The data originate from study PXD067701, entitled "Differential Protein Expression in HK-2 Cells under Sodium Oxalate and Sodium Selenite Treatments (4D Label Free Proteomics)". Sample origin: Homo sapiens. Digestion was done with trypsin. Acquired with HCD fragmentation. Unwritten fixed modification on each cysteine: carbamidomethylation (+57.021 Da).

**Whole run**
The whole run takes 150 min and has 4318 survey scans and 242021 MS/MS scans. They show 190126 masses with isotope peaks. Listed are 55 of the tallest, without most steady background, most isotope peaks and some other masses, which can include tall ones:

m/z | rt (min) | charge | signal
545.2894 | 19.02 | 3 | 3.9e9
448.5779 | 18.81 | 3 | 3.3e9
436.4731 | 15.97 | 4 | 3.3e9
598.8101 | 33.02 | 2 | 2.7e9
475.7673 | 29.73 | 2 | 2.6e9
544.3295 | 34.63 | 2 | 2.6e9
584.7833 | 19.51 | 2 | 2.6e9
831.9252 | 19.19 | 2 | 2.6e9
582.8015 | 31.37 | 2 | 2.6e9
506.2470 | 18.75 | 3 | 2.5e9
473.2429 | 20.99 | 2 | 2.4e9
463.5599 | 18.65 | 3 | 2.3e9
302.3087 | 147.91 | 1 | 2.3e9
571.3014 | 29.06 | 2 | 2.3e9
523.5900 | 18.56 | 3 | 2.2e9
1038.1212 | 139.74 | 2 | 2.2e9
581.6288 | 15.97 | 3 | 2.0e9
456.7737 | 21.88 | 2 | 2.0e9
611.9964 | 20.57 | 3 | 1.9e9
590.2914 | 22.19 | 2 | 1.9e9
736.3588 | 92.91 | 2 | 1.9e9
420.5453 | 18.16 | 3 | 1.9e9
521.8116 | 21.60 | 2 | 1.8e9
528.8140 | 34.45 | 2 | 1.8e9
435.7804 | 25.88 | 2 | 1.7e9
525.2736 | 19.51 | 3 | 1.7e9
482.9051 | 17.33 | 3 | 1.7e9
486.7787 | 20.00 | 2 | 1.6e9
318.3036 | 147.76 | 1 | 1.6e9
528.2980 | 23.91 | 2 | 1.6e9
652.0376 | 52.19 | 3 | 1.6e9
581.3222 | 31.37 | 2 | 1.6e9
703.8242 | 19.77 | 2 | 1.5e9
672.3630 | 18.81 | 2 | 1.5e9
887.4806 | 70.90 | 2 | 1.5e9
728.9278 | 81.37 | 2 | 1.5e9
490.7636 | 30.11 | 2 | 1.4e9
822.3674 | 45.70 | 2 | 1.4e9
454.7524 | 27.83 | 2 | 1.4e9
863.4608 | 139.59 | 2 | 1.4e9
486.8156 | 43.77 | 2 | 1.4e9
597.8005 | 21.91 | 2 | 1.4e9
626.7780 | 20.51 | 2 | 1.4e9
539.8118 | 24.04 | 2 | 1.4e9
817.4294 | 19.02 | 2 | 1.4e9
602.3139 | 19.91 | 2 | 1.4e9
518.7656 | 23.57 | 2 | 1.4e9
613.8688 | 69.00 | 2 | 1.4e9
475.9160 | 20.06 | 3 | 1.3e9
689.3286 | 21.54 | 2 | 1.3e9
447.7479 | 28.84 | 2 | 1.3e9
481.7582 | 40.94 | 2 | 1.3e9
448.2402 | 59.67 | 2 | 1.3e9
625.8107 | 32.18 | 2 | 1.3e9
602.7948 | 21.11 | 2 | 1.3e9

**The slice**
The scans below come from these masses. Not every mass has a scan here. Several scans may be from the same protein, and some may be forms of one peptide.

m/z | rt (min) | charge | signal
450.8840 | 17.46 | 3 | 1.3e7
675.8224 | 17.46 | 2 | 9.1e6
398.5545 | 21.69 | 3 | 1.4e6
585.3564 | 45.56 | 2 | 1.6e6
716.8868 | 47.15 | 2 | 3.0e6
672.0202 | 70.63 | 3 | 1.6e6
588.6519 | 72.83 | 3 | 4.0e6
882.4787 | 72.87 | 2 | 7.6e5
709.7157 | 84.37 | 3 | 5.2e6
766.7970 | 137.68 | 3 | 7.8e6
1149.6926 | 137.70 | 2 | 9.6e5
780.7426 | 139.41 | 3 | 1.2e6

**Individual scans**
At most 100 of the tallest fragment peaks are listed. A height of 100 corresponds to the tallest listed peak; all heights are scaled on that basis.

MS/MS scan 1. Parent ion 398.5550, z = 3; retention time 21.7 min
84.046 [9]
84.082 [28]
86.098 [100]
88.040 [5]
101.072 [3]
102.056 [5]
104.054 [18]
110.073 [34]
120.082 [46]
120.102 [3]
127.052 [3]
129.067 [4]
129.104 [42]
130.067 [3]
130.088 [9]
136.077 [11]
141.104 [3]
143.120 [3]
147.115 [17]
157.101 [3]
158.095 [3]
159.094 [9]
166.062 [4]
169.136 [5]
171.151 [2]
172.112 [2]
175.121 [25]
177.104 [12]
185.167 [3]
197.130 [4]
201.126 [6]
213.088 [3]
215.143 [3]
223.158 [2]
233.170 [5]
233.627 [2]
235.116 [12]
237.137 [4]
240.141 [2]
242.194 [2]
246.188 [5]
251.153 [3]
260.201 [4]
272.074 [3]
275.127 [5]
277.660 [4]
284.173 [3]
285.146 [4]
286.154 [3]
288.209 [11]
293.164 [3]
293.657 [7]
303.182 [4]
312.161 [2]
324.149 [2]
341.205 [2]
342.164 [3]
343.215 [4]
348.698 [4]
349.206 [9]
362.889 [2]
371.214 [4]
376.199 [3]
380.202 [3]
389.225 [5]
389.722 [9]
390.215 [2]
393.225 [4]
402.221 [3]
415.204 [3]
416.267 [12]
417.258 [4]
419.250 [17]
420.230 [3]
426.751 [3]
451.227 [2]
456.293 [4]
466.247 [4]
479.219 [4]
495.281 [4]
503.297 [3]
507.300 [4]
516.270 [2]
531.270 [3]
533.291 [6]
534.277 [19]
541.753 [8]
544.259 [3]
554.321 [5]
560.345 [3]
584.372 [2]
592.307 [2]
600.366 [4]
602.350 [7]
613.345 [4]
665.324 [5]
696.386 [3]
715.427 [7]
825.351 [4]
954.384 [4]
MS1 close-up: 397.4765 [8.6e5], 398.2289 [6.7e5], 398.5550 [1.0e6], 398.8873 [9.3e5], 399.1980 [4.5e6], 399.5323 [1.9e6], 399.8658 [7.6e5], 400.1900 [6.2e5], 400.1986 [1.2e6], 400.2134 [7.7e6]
Marked peaks: imm(L/I) = 86.098; imm(F) = 120.082; imm(H) = 110.073; y1 = 175.121; y3 = 416.267; a2 = 177.104; imm(W) = 159.094; imm(Q-NH3) = 84.046; y4 = 602.350; y5 = 715.427; y7^2 = 495.281; y2 = 303.182; b4 = 479.219; y1-NH3 = 158.095; y4-NH3^2 = 293.164; b3 = 342.164; imm(Q) = 101.072; y2-NH3 = 286.154; y6^2 = 426.751; a4 = 451.227; b5 = 592.307; b3-H2O = 324.149
Sequences that fit:
1. GFHHLWLQR: 0.98
Protein: U3 small nucleolar RNA-associated protein 4 homolog (UTP4, Q969X6)

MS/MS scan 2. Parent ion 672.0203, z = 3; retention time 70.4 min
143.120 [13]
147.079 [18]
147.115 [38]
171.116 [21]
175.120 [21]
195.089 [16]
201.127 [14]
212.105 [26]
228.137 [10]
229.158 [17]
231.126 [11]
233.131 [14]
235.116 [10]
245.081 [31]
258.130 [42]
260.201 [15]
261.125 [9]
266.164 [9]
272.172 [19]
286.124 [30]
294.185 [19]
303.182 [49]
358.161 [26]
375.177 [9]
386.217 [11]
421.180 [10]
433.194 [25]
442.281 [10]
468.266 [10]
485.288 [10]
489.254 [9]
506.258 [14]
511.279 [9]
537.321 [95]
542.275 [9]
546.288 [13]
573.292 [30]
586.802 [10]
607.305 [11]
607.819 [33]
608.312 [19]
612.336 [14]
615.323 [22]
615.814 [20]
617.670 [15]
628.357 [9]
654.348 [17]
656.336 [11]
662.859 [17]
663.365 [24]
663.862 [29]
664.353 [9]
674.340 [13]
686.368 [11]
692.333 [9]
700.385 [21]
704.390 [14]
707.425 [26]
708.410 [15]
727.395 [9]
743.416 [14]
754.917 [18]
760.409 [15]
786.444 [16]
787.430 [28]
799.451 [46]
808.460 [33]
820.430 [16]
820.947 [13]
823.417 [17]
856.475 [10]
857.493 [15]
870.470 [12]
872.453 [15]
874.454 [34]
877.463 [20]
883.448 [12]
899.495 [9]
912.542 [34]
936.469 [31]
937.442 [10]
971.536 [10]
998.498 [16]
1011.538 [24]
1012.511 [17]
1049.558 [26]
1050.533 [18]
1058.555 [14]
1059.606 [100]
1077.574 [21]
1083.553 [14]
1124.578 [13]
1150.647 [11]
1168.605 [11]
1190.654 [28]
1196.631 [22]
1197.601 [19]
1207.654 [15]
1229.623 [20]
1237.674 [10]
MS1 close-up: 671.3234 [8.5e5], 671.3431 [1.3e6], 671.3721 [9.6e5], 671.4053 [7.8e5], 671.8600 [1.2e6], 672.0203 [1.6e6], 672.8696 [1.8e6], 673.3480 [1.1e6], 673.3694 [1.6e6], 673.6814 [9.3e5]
Marked peaks: y2 = 303.182; y7 = 874.454; y1 = 175.120; y15^2 = 877.463; y13^2 = 754.917; y14^2 = 820.430; b8-H2O = 872.453; y6 = 760.409; y12^2 = 704.390; a2 = 233.131; y8^2 = 506.258; y9 = 1124.578; y10 = 1237.674; b2 = 261.125
Sequences that fit:
1. YPNMTAVLLHNTQLDQR: 0.90
Protein: Polyribonucleotide nucleotidyltransferase 1, mitochondrial (PNPT1, Q8TCS8)

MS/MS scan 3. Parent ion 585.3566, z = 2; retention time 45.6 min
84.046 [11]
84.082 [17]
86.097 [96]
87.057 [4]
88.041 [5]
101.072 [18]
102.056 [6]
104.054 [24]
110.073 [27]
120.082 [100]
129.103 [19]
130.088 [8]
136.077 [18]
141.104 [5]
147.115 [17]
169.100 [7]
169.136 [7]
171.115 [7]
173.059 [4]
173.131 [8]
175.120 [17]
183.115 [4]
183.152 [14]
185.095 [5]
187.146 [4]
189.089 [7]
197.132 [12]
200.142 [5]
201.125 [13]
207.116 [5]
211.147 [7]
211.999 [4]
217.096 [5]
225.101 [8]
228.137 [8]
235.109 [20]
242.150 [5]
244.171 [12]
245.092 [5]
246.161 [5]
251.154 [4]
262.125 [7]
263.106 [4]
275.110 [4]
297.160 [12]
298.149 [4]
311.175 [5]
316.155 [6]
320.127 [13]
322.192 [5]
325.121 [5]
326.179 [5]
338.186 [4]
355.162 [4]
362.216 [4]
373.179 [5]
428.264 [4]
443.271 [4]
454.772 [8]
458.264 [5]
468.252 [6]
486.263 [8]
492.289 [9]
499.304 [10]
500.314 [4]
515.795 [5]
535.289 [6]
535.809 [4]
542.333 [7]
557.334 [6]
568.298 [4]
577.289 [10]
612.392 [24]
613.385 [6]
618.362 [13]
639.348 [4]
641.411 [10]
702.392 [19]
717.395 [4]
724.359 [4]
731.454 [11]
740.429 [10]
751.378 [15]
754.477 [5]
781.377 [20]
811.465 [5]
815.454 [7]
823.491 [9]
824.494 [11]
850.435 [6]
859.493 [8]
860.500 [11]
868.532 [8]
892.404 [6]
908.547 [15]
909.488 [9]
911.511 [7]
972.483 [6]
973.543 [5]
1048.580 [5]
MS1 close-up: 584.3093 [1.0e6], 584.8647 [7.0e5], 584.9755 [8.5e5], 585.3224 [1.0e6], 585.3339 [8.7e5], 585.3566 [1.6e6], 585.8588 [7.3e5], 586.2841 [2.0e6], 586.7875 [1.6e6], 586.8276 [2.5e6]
Marked peaks: imm(L/I) = 86.097; y1-H2O = 129.103; imm(K-NH3) = 84.082; y1 = 147.115; y2 = 244.171; y7 = 641.411; y1-NH3 = 130.088; y9 = 868.532; y6 = 542.333; b2 = 189.089; imm(N) = 87.057; y5 = 443.271
Sequences that fit:
1. STLNLVVAGAPK: 0.80
Protein: Polyribonucleotide nucleotidyltransferase 1, mitochondrial (PNPT1, Q8TCS8), if the peptide is right

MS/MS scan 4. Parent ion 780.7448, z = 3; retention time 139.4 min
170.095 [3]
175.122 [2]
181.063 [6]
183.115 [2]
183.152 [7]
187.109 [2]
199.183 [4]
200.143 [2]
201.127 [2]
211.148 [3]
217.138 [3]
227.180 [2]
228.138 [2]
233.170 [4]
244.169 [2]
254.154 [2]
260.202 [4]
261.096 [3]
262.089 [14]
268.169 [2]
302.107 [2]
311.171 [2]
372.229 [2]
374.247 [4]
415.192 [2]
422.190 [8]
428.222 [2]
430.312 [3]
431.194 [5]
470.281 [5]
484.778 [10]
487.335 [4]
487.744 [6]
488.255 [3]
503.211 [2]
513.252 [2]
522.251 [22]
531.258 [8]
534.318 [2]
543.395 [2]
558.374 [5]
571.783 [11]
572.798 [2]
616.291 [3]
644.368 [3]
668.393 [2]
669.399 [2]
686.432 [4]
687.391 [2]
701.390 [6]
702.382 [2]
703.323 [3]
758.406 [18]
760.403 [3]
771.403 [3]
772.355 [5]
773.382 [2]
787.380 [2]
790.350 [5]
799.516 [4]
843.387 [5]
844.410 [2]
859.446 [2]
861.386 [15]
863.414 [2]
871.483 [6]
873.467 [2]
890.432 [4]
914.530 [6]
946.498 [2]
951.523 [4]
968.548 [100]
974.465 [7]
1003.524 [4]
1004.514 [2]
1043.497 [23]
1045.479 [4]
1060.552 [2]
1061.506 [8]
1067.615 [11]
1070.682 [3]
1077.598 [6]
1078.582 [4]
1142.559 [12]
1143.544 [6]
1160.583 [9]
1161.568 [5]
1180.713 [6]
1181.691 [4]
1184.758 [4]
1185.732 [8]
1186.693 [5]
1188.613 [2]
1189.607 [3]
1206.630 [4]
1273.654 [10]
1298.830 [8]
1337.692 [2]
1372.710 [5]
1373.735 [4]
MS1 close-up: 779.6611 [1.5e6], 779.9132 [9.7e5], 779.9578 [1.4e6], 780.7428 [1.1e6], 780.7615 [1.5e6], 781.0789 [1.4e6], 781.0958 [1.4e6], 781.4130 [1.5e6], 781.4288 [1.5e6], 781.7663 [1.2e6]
Marked peaks: y9 = 1077.598; y8 = 914.530; y5 = 558.374; y6 = 686.432; a2 = 233.170; y7 = 799.516; y3 = 374.247; y10 = 1206.630; b9 = 890.432; y2 = 260.202; y4 = 487.335; b10 = 1003.524; y10-NH3 = 1189.607; y6-NH3 = 669.399; y10-H2O = 1188.613; y11 = 1337.692; y9-NH3 = 1060.552; y4^2 = 244.169
Sequences that fit:
1. LFSAGLN(deam)GEIMEYDLQALNIK: 0.75
Protein: U3 small nucleolar RNA-associated protein 4 homolog (UTP4, Q969X6), if the peptide is right

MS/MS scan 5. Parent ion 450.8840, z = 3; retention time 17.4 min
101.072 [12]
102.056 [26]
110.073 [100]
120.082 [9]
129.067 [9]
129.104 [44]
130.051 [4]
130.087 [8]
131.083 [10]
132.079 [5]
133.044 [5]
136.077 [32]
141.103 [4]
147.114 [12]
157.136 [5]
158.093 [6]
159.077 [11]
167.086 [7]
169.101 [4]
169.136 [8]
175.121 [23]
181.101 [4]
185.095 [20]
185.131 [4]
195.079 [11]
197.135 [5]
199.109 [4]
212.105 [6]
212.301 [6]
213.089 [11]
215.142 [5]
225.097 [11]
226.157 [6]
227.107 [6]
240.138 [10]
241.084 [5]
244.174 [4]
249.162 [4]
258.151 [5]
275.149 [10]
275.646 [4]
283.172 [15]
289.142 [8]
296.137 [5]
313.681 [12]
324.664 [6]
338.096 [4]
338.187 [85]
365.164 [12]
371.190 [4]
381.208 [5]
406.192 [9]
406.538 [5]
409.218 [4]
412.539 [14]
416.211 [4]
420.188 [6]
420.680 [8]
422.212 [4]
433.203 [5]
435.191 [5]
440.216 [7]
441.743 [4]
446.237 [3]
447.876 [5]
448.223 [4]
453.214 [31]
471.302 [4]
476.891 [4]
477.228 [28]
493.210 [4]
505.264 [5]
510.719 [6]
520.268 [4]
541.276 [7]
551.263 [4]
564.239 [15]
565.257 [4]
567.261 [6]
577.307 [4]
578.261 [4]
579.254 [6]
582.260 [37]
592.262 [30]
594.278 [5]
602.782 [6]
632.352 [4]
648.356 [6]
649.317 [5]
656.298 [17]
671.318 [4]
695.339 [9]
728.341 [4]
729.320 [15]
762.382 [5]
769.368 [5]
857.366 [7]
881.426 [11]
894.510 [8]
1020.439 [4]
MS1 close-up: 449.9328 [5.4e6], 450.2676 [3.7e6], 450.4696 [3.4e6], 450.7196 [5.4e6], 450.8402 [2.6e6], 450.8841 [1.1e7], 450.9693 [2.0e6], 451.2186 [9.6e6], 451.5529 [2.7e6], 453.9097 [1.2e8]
Marked peaks: y2 = 338.187; y4 = 582.260; imm(Y) = 136.077; y3 = 453.214; imm(E) = 102.056; y1 = 175.121; a2 = 185.095; b6 = 656.298; y4-H2O = 564.239; y10^3 = 412.539; y7 = 881.426; b2 = 213.089; b2-H2O = 195.079; y5 = 695.339; y3^2 = 227.107; y1-NH3 = 158.093; y3-H2O = 435.191; y8^2 = 505.264; b7 = 769.368
Sequences that fit:
1. DPEKGEIEDYR: 0.99
Protein: Polyribonucleotide nucleotidyltransferase 1, mitochondrial (PNPT1, Q8TCS8)

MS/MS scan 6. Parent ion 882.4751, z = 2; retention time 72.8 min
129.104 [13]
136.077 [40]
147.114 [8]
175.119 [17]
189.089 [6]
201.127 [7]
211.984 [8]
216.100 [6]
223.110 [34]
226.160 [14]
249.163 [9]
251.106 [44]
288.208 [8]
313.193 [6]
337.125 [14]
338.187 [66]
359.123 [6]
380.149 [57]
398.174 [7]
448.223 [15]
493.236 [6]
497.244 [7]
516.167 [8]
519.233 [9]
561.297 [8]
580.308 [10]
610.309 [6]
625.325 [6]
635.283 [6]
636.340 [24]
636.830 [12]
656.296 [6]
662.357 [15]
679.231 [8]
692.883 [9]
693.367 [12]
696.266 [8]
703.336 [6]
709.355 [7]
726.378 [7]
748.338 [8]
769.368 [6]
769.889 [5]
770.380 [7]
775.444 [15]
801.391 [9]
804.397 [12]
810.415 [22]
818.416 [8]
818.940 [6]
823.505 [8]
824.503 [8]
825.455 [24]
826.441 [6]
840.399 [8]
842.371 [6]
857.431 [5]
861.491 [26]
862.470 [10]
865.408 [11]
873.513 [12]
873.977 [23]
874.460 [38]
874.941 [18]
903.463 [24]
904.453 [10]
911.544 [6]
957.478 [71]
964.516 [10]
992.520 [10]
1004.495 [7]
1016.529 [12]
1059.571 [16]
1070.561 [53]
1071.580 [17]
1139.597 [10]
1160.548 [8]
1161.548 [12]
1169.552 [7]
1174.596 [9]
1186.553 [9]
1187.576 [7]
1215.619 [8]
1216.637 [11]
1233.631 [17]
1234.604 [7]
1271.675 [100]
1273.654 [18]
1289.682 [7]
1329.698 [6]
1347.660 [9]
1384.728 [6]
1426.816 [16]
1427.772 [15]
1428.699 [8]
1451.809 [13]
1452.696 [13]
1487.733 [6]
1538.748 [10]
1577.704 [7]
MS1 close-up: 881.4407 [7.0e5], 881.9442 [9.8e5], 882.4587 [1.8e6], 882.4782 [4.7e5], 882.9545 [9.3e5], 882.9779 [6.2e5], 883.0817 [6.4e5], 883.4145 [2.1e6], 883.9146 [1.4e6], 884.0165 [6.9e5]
Marked peaks: y2 = 338.187; imm(Y) = 136.077; y7 = 861.491; y1 = 175.119; y13 = 1538.748; y8 = 992.520; y9 = 1139.597; y14^2 = 818.416; y9-H2O^2 = 561.297; y12^2 = 726.378; b3 = 313.193; b6 = 625.325; y13^2 = 769.889
Sequences that fit:
1. KPSPSQFMPLVVDYR: 0.99
Protein: Polyribonucleotide nucleotidyltransferase 1, mitochondrial (PNPT1, Q8TCS8)

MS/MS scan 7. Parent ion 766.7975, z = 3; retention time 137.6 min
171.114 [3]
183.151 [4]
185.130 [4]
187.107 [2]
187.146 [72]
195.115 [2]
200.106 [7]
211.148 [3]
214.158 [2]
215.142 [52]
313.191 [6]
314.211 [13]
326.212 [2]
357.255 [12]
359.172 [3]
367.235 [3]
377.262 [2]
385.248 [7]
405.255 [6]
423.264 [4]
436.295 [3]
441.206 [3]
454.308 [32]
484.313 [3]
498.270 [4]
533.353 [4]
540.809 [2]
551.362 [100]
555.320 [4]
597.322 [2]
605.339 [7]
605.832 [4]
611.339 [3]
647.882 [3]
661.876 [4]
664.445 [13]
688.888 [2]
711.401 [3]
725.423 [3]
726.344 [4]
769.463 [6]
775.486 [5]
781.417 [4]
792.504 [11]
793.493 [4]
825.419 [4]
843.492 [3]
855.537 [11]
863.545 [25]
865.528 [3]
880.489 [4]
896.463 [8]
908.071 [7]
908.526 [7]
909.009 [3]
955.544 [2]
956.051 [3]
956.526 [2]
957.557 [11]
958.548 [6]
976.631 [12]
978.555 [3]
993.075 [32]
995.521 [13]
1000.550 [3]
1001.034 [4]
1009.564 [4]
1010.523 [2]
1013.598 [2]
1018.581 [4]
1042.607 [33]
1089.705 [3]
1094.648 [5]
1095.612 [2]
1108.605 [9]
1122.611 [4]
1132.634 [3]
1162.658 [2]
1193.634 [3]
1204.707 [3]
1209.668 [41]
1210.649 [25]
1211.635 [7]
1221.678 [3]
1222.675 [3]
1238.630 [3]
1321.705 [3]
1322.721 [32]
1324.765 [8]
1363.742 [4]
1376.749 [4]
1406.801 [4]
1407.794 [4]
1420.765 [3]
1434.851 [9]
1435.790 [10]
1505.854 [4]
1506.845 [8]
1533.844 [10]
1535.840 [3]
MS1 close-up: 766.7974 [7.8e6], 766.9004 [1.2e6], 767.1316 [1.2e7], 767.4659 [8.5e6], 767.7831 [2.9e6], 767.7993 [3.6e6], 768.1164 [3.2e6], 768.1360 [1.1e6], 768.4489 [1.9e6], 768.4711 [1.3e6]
Marked peaks: y5 = 551.362; a2 = 187.146; b2 = 215.142; b11 = 1209.668; y19^2 = 1042.607; b12 = 1322.721; y4 = 454.308; y18^2 = 993.075; y8 = 863.545; b3 = 314.211; y6 = 664.445; y9 = 976.631; y3 = 357.255; y17^2 = 957.557; y7 = 792.504; b13 = 1435.790; b14 = 1506.845; b4 = 385.248; AQ internal = 200.106; b11^2 = 605.339; b7 = 769.463; IAQ internal = 313.191; LPPP internal = 405.255; y7-NH3 = 775.486; b10 = 1094.648; PL-CO internal = 183.151; b12^2 = 661.876; IA internal = 185.130; PL internal = 211.148; y15^2 = 843.492; VA internal = 171.114; y4-H2O = 436.295; b4-H2O = 367.235; y10 = 1089.705; y11 = 1204.707; b5 = 484.313; PP internal = 195.115
Sequences that fit:
1. TLVAVERPLDDIIAQLPPPIK: 0.99
Protein: U3 small nucleolar RNA-associated protein 4 homolog (UTP4, Q969X6)

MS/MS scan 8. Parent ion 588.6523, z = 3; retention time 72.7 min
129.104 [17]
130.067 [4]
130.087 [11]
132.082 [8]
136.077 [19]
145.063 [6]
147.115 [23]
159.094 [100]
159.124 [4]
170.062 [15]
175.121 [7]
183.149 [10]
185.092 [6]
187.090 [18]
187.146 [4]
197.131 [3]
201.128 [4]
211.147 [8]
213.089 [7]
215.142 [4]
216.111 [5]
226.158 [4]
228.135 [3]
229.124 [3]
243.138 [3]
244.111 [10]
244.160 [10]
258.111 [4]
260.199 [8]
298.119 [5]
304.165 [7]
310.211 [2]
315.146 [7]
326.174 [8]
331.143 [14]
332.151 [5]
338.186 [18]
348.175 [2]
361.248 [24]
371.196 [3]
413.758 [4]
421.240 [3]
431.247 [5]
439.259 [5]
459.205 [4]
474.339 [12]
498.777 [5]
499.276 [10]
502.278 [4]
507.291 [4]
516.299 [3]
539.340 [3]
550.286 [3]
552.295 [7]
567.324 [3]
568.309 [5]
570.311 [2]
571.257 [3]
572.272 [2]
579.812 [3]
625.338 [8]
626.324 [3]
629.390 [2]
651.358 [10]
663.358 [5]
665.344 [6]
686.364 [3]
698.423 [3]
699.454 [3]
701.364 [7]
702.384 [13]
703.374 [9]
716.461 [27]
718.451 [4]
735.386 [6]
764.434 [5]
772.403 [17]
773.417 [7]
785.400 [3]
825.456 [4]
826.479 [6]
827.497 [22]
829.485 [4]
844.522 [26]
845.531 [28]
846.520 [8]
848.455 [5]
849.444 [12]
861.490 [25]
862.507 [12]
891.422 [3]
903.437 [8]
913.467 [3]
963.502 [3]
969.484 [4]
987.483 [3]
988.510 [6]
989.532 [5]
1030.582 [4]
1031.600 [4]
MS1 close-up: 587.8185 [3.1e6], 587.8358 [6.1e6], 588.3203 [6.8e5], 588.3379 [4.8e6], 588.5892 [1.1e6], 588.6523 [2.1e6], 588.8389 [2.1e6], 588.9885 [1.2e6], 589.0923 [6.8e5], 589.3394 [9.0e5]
The same neutral mass as scan 6, at another charge and at about the same time. The peaks in common include scan 6's b6, y1, y2 and y7.
Marked peaks: y7 = 861.490; imm(Y) = 136.077; y2 = 338.186; b7 = 772.403; y5 = 651.358; b6 = 625.338; y5^2 = 326.174; b8 = 903.437; b6-H2O^2 = 304.165; y1 = 175.121; y6 = 764.434; y7^2 = 431.247; b2 = 226.158; y9^2 = 570.311
Sequences that fit:
1. KPSPSQFMPLVVDYR: 0.99
Protein: Polyribonucleotide nucleotidyltransferase 1, mitochondrial (PNPT1, Q8TCS8)

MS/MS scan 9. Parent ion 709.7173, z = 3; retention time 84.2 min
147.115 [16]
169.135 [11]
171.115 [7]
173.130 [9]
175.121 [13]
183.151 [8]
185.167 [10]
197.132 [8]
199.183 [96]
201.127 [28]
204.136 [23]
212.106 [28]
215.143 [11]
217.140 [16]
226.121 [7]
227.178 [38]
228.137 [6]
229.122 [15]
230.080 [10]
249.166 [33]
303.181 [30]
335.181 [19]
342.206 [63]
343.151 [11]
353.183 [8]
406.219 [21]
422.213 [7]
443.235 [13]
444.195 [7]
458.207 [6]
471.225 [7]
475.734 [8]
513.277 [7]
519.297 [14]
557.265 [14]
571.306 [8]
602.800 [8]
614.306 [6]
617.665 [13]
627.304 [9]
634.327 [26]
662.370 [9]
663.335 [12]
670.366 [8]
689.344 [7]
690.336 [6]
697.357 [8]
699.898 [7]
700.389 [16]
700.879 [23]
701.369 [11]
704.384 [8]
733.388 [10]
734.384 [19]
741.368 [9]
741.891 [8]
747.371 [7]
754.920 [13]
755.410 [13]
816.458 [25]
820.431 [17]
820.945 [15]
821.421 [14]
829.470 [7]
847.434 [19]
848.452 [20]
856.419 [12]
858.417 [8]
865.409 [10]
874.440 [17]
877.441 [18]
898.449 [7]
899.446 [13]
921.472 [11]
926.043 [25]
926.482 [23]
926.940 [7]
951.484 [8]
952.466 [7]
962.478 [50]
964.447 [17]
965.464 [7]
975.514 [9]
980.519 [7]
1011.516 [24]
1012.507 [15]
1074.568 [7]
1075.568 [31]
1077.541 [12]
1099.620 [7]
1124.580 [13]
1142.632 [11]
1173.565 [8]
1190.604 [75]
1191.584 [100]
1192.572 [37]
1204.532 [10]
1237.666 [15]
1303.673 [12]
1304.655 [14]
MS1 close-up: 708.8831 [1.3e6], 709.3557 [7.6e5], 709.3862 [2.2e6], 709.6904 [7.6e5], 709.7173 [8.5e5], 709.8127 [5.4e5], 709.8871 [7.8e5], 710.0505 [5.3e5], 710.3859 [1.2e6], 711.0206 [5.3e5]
Against scan 2, the neutral mass is about 113.09 Da heavier. Recurring here: that scan's y1, y2, y7, y9, y10, y12^2, y13^2 and y14^2.
Marked peaks: y2 = 303.181; y8 = 1011.516; y15^2 = 877.441; y7 = 874.440; y14^2 = 820.431; y10 = 1237.666; y1 = 175.121; y9 = 1124.580; y13^2 = 754.920; y7-H2O = 856.419; y12^2 = 704.384; y4-H2O = 513.277; b4-NH3 = 471.225
Sequences that fit:
1. LYPNMTAVLLHNTQLDQR: 0.90
Protein: Polyribonucleotide nucleotidyltransferase 1, mitochondrial (PNPT1, Q8TCS8)
Likely co-fragmented peptide: ILDIDNVDLAMGK (2+, m/z 708.88): y1 = 147.115; y2 = 204.136; b2 = 227.178; y5 = 519.297; y6 = 634.327; y7 = 733.388; y8 = 847.434; b8 = 898.449

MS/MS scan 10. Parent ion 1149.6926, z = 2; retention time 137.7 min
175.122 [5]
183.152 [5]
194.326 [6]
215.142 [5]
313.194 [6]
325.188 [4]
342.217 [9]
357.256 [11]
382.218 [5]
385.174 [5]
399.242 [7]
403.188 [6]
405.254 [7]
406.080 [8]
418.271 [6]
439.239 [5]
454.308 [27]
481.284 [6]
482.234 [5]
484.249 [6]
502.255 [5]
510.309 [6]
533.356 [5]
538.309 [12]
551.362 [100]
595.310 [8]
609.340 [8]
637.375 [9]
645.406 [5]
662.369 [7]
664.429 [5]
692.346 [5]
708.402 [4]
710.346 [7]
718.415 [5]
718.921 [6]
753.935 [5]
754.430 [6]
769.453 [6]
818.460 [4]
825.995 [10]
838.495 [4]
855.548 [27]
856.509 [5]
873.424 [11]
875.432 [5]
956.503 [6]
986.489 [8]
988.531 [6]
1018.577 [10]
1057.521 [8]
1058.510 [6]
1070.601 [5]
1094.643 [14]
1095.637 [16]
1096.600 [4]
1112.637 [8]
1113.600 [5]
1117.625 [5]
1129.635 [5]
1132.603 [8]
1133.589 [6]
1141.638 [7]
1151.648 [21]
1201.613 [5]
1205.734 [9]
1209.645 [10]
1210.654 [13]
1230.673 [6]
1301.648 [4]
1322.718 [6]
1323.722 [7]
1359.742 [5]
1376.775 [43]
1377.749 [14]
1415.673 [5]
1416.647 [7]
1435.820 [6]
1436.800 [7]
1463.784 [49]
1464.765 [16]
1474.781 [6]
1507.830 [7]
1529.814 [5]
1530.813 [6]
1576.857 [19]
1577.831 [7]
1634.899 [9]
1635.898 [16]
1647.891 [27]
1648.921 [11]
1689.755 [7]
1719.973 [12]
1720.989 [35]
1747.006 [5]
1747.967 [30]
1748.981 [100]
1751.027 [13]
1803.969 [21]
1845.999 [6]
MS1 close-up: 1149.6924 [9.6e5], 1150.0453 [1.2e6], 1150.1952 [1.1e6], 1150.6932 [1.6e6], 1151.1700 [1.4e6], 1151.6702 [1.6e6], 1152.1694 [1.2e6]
Same neutral mass as scan 7, at another charge and at about the same time. Shared peaks include scan 7's b2, b7, b11, b12, b13, y3, y4 and y5.
Marked peaks: y5 = 551.362; b16 = 1747.967; y4 = 454.308; b15+i = 1635.898; b11+i = 1210.654; y3 = 357.256; b11 = 1209.645; b15 = 1634.899; b12+i = 1323.722; LPPP internal = 405.254; b12 = 1322.718; b13 = 1435.820; b7 = 769.453; b13^2+i = 718.921; b13^2 = 718.415; b14^2 = 753.935; b2 = 215.142; y6 = 664.429; y13-NH3^2 = 708.402
Sequences that fit:
1. TLVAVERPLDDIIAQLPPPIK: 0.99
Protein: U3 small nucleolar RNA-associated protein 4 homolog (UTP4, Q969X6)

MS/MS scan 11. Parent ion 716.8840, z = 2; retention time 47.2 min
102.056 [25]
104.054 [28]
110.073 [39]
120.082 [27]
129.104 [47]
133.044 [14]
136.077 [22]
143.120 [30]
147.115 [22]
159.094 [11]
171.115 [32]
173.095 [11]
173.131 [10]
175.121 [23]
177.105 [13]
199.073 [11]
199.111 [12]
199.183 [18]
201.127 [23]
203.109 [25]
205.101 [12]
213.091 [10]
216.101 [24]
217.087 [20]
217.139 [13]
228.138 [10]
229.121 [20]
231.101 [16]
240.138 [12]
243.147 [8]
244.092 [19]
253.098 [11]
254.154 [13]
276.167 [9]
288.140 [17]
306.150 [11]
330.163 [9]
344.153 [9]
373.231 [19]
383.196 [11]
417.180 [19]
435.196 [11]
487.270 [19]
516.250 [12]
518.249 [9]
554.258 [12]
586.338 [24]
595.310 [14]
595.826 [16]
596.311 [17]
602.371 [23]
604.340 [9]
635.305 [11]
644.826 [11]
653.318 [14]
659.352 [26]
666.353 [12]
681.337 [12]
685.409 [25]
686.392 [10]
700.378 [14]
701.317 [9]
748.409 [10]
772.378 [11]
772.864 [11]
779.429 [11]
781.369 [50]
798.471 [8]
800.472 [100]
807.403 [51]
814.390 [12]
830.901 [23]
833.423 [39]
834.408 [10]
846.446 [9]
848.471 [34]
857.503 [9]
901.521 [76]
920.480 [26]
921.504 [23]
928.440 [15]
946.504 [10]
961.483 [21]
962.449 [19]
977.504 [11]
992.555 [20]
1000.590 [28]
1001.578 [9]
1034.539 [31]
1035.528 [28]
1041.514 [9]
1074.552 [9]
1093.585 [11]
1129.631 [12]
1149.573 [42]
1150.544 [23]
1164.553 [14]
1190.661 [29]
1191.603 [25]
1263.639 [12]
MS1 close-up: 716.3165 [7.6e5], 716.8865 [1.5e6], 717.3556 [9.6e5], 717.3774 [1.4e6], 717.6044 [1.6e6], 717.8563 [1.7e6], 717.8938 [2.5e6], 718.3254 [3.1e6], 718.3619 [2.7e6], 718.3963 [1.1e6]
Marked peaks: y10 = 1149.573; y7 = 848.471; b2 = 171.115; y9 = 1034.539; a2 = 143.120; imm(E) = 102.056; y6 = 685.409; y5 = 586.338; y1 = 175.121; imm(Y) = 136.077; y4 = 487.270; y8 = 977.504; b9 = 946.504; y2 = 276.167
Sequences that fit:
1. GIIDGEYVVNPTR: 0.99
Protein: Polyribonucleotide nucleotidyltransferase 1, mitochondrial (PNPT1, Q8TCS8)

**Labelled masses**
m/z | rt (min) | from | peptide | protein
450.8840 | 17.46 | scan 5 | DPEKGEIEDYR | PNPT1
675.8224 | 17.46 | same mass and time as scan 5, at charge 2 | DPEKGEIEDYR | PNPT1
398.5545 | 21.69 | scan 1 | GFHHLWLQR | UTP4
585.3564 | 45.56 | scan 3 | STLNLVVAGAPK (uncertain) | PNPT1, if the peptide is right
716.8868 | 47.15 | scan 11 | GIIDGEYVVNPTR | PNPT1
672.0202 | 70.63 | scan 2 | YPNMTAVLLHNTQLDQR | PNPT1
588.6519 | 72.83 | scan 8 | KPSPSQFMPLVVDYR | PNPT1
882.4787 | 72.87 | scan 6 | KPSPSQFMPLVVDYR | PNPT1
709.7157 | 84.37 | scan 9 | LYPNMTAVLLHNTQLDQR | PNPT1
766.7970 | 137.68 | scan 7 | TLVAVERPLDDIIAQLPPPIK | UTP4
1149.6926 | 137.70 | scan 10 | TLVAVERPLDDIIAQLPPPIK | UTP4
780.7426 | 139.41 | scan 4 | LFSAGLN(deam)GEIMEYDLQALNIK (uncertain) | UTP4, if the peptide is right

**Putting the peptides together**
- Scans 1, 7 and 10: 2 peptides of U3 small nucleolar RNA-associated protein 4 homolog (UTP4, Q969X6). These scans cover residues 571-579 and 660-680 of its 686 residues. Scan 4 may belong here too.
- Scans 2, 5, 6, 8, 9 and 11: 5 peptides of Polyribonucleotide nucleotidyltransferase 1, mitochondrial (PNPT1, Q8TCS8). These scans cover residues 89-103, 194-206, 518-528 and 698-715 of its 783 residues. Scan 3 may belong here too.